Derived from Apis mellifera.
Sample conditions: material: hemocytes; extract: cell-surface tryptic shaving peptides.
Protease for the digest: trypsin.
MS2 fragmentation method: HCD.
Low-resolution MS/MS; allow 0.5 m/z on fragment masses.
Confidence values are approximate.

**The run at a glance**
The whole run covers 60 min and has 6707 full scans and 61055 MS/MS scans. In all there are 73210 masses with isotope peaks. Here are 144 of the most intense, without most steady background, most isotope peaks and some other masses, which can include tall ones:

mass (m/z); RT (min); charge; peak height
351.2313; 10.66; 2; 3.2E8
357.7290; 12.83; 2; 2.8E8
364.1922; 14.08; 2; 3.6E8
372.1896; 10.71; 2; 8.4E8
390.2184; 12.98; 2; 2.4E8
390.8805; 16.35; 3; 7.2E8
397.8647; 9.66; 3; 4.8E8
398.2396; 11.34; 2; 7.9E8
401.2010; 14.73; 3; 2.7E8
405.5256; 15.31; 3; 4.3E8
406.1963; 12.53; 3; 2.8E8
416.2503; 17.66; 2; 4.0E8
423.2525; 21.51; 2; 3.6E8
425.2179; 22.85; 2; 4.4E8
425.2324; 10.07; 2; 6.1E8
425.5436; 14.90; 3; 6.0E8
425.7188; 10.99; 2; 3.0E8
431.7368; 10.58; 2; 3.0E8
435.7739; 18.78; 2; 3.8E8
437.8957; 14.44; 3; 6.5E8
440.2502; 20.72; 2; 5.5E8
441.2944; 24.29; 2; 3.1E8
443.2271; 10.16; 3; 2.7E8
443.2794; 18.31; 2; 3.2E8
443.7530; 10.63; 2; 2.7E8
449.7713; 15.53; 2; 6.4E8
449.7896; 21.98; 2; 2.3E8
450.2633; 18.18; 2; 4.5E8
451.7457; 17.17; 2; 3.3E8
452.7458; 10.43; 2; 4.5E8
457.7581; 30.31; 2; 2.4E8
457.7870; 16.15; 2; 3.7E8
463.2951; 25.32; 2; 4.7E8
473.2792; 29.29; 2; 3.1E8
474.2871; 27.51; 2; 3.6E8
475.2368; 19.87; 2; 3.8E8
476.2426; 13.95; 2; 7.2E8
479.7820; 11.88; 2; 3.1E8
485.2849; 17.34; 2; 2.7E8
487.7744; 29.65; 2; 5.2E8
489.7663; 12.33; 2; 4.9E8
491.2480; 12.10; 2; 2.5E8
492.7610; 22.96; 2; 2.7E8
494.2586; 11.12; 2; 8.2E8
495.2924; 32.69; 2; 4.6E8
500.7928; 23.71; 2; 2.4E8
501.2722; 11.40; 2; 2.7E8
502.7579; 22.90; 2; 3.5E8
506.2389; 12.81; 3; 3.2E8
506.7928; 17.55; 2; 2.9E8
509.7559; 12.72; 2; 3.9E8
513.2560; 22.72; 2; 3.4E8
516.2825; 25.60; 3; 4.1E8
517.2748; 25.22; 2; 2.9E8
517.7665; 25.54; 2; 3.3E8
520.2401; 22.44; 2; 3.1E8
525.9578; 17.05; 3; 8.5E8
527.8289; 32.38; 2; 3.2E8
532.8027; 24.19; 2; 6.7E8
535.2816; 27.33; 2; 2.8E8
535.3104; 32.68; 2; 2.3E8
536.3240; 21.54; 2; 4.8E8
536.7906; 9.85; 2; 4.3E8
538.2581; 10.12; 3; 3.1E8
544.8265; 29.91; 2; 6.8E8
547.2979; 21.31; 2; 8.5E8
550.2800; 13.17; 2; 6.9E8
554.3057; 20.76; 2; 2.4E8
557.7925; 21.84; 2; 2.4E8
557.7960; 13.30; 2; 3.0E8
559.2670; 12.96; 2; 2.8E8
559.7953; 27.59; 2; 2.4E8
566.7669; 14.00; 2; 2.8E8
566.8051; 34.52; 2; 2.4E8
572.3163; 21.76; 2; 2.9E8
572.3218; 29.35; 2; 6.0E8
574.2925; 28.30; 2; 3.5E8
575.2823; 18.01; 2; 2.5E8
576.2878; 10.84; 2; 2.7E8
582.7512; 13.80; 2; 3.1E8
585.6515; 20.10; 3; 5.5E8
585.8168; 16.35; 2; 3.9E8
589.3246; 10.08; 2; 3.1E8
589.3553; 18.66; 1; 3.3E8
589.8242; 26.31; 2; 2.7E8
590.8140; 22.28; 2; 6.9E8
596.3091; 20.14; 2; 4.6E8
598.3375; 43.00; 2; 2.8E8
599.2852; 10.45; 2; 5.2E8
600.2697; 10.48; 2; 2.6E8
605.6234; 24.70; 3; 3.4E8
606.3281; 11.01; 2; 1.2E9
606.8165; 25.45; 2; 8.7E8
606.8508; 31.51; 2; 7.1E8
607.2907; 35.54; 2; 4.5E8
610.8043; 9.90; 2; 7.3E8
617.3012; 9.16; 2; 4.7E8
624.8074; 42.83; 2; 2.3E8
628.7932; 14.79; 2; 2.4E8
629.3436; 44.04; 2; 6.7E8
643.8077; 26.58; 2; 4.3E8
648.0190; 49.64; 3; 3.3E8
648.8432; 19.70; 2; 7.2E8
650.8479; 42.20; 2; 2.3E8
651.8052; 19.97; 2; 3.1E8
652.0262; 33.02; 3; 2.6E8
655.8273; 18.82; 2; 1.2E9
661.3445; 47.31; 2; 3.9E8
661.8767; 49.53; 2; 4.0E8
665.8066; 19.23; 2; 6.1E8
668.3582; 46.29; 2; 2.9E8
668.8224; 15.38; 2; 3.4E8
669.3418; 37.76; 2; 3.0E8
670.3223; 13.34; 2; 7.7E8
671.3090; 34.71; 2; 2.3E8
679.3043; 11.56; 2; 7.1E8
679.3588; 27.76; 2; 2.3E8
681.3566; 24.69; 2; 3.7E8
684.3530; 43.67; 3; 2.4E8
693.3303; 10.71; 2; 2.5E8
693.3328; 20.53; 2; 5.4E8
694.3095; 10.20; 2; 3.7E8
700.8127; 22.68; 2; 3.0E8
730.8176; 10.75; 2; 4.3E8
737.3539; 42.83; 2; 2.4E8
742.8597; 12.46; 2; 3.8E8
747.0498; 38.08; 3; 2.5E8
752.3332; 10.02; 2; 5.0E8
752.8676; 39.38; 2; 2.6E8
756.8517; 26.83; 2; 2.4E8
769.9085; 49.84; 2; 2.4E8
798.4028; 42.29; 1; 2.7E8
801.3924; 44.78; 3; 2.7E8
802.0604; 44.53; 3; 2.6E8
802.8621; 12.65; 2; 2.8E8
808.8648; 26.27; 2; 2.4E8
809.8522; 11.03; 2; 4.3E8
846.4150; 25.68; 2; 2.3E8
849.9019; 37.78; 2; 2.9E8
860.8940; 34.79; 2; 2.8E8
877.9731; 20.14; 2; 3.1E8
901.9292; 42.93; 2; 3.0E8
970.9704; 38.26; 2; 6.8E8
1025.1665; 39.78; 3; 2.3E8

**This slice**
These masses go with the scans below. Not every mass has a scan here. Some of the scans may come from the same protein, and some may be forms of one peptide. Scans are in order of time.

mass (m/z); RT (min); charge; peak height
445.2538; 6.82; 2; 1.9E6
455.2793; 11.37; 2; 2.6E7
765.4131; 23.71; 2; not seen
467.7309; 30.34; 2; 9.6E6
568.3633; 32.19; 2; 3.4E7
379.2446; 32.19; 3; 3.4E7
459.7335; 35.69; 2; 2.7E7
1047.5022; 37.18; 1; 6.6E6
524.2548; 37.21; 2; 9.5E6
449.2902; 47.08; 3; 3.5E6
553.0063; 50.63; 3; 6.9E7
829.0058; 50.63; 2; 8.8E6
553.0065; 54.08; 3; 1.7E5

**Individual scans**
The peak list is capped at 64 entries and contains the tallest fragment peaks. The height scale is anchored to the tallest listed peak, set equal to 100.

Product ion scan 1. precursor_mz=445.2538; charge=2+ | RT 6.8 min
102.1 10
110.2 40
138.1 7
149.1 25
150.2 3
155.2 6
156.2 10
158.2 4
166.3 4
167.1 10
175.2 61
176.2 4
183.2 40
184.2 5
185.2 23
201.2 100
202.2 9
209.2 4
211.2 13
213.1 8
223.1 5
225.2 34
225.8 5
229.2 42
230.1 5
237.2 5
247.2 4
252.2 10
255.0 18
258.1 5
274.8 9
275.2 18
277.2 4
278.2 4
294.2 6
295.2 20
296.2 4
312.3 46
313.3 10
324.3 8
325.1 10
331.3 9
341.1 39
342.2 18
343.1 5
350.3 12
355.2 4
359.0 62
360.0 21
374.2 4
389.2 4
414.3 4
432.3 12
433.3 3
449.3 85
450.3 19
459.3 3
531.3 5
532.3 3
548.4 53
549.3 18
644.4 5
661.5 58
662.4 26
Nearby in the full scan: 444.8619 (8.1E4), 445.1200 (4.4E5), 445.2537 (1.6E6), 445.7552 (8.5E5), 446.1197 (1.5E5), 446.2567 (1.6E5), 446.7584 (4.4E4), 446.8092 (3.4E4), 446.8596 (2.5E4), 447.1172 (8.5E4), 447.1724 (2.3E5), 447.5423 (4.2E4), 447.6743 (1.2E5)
Call: EVLVHHR (99%)
Protein: Hexamerin 70b (Hex70b, Q6J4Q1)
Ion assignments: 201.2 -> a2, 449.3 -> y3, 175.2 -> y1, 661.5 -> y5, 548.4 -> y4, 312.3 -> y2, 229.2 -> b2, 110.2 -> imm(H), 662.4 -> y5 isotope, 295.2 -> y2-17, 450.3 -> y3 isotope, 549.3 -> y4 isotope, 211.2 -> b2-18, 432.3 -> y3-17, 102.1 -> a1, 274.8 -> y4^2+, 331.3 -> y5^2+, 324.3 -> b3-18, 294.2 -> y2-18, 644.4 -> y5-17, 531.3 -> y4-17, 158.2 -> y1-17, 433.3 -> y3-17 isotope

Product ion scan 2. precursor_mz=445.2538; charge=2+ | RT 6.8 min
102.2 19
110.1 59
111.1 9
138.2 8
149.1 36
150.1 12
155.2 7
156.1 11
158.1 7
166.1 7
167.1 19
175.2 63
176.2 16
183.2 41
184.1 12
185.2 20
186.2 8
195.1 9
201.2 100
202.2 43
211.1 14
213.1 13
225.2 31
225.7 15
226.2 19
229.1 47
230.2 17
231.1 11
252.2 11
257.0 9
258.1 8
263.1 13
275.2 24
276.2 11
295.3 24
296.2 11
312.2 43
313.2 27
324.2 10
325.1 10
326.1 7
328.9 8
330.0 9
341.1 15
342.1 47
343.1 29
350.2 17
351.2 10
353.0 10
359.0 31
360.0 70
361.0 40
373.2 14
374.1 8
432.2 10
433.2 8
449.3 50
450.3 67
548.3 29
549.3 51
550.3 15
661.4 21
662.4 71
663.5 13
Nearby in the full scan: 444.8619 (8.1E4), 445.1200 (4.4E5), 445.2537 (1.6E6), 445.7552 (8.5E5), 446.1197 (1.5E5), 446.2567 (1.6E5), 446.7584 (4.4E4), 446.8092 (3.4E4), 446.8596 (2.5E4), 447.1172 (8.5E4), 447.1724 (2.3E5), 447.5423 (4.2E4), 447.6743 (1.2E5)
Same precursor as scan 1 and at about the same time. The peaks in common include that scan's b2, y1, y2, y3, y4 and y5.
Call: EVLVHHR (98%)
Protein: Hexamerin 70b (Hex70b, Q6J4Q1)
Ion assignments: 201.2 -> a2, 175.2 -> y1, 110.1 -> imm(H), 449.3 -> y3, 229.1 -> b2, 342.1 -> b3, 312.2 -> y2, 548.3 -> y4, 661.4 -> y5, 211.1 -> b2-18, 324.2 -> b3-18, 432.2 -> y3-17, 158.1 -> y1-17

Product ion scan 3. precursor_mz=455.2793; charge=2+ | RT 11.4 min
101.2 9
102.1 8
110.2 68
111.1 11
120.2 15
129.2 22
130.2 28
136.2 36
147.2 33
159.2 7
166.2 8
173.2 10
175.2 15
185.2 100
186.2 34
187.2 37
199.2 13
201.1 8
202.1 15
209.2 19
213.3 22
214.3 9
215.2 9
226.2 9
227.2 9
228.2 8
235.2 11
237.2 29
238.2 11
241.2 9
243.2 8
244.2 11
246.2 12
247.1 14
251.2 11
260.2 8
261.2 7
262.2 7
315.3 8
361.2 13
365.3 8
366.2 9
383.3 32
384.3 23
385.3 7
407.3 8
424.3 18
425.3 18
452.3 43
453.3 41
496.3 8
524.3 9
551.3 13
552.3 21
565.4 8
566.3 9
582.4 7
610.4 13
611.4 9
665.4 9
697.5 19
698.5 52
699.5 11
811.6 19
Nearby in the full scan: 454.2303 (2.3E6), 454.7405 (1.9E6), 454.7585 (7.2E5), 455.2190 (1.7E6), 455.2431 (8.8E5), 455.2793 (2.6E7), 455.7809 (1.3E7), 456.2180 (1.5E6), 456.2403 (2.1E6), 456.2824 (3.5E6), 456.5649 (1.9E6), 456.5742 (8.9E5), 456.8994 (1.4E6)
Call: VLSNIHVK (99%)
Protein: Hexamerin 70b (Hex70b, Q6J4Q1)
Ion assignments: 185.2 -> a2, 110.2 -> imm(H), 147.2 -> y1, 383.3 -> y3, 130.2 -> y1-17, 129.2 -> y1-18, 213.3 -> b2, 697.5 -> y6, 610.4 -> y5, 246.2 -> y2, 365.3 -> y3-18, 496.3 -> y4

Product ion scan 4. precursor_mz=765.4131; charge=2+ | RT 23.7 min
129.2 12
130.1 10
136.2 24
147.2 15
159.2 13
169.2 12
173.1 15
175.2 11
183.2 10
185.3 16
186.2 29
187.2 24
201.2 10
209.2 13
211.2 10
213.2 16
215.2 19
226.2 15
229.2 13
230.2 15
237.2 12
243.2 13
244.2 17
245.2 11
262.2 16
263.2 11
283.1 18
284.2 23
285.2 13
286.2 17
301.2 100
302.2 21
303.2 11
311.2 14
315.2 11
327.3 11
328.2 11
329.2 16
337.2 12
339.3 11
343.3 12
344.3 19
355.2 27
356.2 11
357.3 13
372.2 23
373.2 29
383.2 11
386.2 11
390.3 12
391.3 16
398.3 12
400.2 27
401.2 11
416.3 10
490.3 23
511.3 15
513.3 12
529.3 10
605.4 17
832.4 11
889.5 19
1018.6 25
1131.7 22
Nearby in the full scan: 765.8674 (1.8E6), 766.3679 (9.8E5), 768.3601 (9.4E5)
Call: unassigned

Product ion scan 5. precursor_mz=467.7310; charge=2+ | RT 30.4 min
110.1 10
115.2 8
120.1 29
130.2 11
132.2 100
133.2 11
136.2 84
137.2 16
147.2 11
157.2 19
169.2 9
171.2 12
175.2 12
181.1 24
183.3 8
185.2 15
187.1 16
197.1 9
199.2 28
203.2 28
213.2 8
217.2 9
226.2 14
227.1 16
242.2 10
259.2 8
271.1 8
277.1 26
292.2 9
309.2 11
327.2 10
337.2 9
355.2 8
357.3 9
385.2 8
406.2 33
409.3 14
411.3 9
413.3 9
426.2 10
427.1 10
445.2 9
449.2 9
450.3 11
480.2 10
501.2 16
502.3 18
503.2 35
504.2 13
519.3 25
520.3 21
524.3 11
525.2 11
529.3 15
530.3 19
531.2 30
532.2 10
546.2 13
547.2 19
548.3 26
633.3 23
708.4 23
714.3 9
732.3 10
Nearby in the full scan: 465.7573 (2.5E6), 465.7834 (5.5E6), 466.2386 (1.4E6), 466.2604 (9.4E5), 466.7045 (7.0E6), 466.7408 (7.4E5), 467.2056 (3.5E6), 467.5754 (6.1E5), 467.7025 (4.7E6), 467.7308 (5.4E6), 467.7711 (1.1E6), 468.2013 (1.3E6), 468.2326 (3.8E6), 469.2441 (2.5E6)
Call: M[Oxidation]EELNVAL (99%)
Protein: Hexamerin 70b (Hex70b, Q6J4Q1)
Ion assignments: 132.2 -> y1, 406.2 -> b3, 120.1 -> a1, 203.2 -> y2, 277.1 -> b2, 519.3 -> b4, 633.3 -> b5, 501.2 -> b4-18, 185.2 -> y2-18, 732.3 -> b6, 714.3 -> b6-18, 259.2 -> b2-18, 115.2 -> y1-17

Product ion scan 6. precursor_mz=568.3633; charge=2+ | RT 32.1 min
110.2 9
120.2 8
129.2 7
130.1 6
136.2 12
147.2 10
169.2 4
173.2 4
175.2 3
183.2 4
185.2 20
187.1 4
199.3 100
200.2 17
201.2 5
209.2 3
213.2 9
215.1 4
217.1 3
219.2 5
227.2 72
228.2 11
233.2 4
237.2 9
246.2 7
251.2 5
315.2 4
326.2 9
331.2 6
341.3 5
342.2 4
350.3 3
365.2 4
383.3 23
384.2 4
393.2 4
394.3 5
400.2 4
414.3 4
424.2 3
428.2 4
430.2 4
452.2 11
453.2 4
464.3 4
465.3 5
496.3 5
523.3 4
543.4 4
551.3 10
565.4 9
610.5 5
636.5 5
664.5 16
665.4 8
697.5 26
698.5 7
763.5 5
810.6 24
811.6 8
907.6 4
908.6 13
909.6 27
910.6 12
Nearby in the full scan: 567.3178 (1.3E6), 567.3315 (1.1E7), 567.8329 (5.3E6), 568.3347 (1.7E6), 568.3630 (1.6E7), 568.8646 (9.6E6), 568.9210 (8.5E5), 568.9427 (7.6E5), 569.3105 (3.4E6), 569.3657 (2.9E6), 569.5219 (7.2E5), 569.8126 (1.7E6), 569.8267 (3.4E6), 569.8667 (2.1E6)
Relative to scan 3, the neutral mass is about 226.17 Da heavier. The peaks in common include scan 3's y1, y2, y3, y4, y5 and y6.
Call: LLVLSNIHVK (99%)
Protein: Hexamerin 70b (Hex70b, Q6J4Q1)
Ion assignments: 199.3 -> a2, 227.2 -> b2, 909.6 -> y8, 697.5 -> y6, 810.6 -> y7, 383.3 -> y3, 910.6 -> y8 isotope, 147.2 -> y1, 326.2 -> b3, 110.2 -> imm(H), 811.6 -> y7 isotope, 698.5 -> y6 isotope, 246.2 -> y2, 129.2 -> y1-18, 610.5 -> y5, 496.3 -> y4, 384.2 -> y3 isotope, 365.2 -> y3-18, 209.2 -> b2-18

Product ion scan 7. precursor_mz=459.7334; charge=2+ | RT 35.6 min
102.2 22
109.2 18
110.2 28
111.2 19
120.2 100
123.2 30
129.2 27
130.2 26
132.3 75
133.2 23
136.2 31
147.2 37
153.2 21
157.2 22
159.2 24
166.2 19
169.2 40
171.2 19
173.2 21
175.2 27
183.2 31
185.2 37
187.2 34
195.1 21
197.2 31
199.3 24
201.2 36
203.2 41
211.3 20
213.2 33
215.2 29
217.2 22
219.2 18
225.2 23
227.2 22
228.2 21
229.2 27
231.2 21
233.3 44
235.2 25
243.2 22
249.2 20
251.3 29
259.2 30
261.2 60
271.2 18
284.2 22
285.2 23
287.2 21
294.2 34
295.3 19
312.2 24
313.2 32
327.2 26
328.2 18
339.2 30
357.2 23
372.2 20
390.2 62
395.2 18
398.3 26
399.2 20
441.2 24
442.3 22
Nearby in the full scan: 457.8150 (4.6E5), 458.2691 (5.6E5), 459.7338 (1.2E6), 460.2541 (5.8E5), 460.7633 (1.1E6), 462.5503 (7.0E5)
Call: MEELNVAL (40%)
Protein: Hexamerin 70b (Hex70b, Q6J4Q1), if the peptide is right
Ion assignments: 132.3 -> y1, 390.2 -> b3, 261.2 -> b2, 233.3 -> a2, 203.2 -> y2, 185.2 -> y2-18, 243.2 -> b2-18, 372.2 -> b3-18

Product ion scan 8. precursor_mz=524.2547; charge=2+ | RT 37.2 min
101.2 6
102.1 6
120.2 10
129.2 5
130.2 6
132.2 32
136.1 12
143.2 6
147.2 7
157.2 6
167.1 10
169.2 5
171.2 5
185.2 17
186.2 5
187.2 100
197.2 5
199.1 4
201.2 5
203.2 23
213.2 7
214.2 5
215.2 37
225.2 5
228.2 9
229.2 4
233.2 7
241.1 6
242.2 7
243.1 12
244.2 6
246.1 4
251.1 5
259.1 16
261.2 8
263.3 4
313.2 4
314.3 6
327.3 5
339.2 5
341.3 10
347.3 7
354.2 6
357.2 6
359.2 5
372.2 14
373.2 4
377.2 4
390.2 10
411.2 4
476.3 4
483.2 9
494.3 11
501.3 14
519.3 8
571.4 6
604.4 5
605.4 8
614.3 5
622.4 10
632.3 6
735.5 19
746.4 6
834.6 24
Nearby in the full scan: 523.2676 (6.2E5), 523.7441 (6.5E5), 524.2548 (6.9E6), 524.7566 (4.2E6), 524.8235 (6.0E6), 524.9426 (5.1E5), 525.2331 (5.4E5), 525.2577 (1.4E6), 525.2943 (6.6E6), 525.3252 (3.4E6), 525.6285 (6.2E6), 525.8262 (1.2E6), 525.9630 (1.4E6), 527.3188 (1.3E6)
Relative to scan 5, this peptide measures about 113.05 Da heavier. Recurring here: scan 5's y1 and y2. Shifted by that mass: scan 5's b2 to 390.2 (b3 here), b3 to 519.3 (b4 here), b4 to 632.3 (b5 here), b5 to 746.4 (b6 here).
Call: EMEELNVAL (99%)
Protein: Hexamerin 70b (Hex70b, Q6J4Q1)
Ion assignments: 132.2 -> y1, 203.2 -> y2, 185.2 -> y2-18, 372.2 -> b3-18, 501.3 -> b4-18, 243.1 -> b2-18, 390.2 -> b3, 519.3 -> b4, 261.2 -> b2, 233.2 -> a2, 102.1 -> a1, 632.3 -> b5, 746.4 -> b6, 604.4 -> a5, 614.3 -> b5-18, 373.2 -> b3-18 isotope

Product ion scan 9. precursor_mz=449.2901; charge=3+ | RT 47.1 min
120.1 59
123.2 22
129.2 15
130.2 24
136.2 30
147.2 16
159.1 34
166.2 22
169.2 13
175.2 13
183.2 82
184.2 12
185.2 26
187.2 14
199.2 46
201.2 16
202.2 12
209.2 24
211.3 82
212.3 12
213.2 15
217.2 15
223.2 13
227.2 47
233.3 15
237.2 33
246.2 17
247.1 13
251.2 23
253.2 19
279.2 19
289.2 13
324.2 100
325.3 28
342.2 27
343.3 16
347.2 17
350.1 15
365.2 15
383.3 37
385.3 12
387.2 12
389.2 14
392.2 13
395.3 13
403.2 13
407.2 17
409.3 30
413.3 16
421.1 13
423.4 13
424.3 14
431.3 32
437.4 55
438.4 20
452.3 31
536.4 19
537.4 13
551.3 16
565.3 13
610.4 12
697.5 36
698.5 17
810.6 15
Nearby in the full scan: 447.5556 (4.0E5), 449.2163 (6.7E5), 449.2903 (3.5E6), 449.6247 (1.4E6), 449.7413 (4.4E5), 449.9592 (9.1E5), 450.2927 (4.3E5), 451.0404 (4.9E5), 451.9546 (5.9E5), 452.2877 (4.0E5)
Against scan 6, the neutral mass is about 210.14 Da heavier. Recurring here: that scan's y1, y2, y3, y5, y6 and y7. Shifted by that mass: that scan's b2 to 437.4 (b4 here), b3 to 536.4 (b5 here).
Call: PLLLVLSNIHVK (99%)
Protein: Hexamerin 70b (Hex70b, Q6J4Q1)
Ion assignments: 324.2 -> b3, 183.2 -> a2, 211.3 -> b2, 437.4 -> b4, 383.3 -> y3, 697.5 -> y6, 438.4 -> b4 isotope, 536.4 -> b5, 698.5 -> y6 isotope, 246.2 -> y2, 147.2 -> y1, 810.6 -> y7, 610.4 -> y5

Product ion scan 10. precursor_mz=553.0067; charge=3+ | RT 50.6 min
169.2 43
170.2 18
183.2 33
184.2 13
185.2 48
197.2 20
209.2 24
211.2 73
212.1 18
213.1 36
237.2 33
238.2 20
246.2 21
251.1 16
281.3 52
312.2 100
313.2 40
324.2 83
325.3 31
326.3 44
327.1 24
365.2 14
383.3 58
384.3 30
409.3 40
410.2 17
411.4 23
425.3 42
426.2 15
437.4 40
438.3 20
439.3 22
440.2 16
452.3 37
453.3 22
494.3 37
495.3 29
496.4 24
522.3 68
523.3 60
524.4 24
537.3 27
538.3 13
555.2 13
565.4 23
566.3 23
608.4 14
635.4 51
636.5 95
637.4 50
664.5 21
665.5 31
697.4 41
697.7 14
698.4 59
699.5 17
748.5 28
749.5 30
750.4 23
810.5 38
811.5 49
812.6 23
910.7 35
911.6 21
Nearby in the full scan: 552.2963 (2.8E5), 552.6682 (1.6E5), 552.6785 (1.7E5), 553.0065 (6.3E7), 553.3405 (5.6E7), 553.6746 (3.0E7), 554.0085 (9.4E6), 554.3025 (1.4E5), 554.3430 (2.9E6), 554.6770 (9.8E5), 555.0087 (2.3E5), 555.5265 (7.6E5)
Compared with scan 9, this peptide measures about 311.15 Da heavier. Shared peaks include that scan's y2, y3, y6 and y7. Shifted by that mass: scan 9's b2 to 522.3 (b5 here), b3 to 635.4 (b6 here), b4 to 748.5 (b7 here).
Call: PVDPLLLVLSNIHVK (99%)
Protein: Hexamerin 70b (Hex70b, Q6J4Q1)
Ion assignments: 312.2 -> b3, 522.3 -> b5, 383.3 -> y3, 635.4 -> b6, 169.2 -> a2, 697.4 -> y6, 409.3 -> b4, 810.5 -> y7, 748.5 -> b7, 496.4 -> y4, 246.2 -> y2, 197.2 -> b2, 365.2 -> y3-18

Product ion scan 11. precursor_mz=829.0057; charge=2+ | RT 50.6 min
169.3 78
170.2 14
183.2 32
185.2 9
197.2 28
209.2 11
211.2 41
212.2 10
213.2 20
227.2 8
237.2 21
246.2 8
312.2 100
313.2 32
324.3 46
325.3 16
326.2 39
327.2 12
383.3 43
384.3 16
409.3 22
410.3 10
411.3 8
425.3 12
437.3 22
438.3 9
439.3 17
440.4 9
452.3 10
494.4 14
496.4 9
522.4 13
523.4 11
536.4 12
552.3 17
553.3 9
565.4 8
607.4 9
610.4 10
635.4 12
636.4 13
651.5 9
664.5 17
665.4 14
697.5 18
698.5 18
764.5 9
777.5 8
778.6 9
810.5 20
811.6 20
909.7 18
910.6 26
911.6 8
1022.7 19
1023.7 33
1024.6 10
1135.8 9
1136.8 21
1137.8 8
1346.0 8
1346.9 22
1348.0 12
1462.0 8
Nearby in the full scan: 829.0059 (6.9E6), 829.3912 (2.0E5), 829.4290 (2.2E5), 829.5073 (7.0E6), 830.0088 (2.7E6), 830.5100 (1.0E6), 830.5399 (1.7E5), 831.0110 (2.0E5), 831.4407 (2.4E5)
Same neutral mass as scan 10, at another charge and at about the same time. Shared peaks include scan 10's b4, b5, b6, y2, y3, y4, y6 and y7.
Call: PVDPLLLVLSNIHVK (99%)
Protein: Hexamerin 70b (Hex70b, Q6J4Q1)
Ion assignments: 312.2 -> b3, 169.3 -> a2, 383.3 -> y3, 197.2 -> b2, 409.3 -> b4, 810.5 -> y7, 1022.7 -> y9, 909.7 -> y8, 697.5 -> y6, 384.3 -> y3 isotope, 494.4 -> a5, 522.4 -> b5, 635.4 -> b6, 610.4 -> y5, 1135.8 -> y10, 607.4 -> a6, 496.4 -> y4, 1346.0 -> y12, 246.2 -> y2

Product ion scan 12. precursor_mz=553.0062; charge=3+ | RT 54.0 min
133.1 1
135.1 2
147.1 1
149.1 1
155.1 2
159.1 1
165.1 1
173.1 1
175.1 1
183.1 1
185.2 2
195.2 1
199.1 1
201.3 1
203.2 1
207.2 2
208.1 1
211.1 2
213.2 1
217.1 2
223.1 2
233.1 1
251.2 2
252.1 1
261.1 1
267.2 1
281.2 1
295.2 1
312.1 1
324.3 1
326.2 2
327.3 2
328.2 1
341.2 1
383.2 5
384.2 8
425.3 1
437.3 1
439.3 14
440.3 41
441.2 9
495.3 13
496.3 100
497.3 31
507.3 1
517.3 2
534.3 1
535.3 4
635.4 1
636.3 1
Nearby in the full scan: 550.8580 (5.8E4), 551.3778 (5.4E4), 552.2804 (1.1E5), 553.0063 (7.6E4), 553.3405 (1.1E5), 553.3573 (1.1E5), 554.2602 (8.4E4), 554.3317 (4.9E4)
Call: no confident match

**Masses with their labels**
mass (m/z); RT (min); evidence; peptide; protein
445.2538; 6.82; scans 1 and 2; EVLVHHR; Hex70b
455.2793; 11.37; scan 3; VLSNIHVK; Hex70b
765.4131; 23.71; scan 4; not assigned; -
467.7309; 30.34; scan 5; M[Oxidation]EELNVAL; Hex70b
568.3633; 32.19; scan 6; LLVLSNIHVK; Hex70b
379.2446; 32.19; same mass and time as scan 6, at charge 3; LLVLSNIHVK; Hex70b
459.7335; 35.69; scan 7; MEELNVAL (only a guess); Hex70b, if the peptide is right
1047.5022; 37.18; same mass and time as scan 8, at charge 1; EMEELNVAL; Hex70b
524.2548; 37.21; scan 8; EMEELNVAL; Hex70b
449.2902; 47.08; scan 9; PLLLVLSNIHVK; Hex70b
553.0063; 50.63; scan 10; PVDPLLLVLSNIHVK; Hex70b
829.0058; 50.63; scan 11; PVDPLLLVLSNIHVK; Hex70b
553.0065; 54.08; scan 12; not assigned; -

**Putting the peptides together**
- Scans 1, 2, 3, 5, 6, 8, 9, 10 and 11: 7 peptides of Hexamerin 70b (Hex70b, Q6J4Q1). These scans cover residues 653-683 of its 683 residues. Scan 7 may belong here too.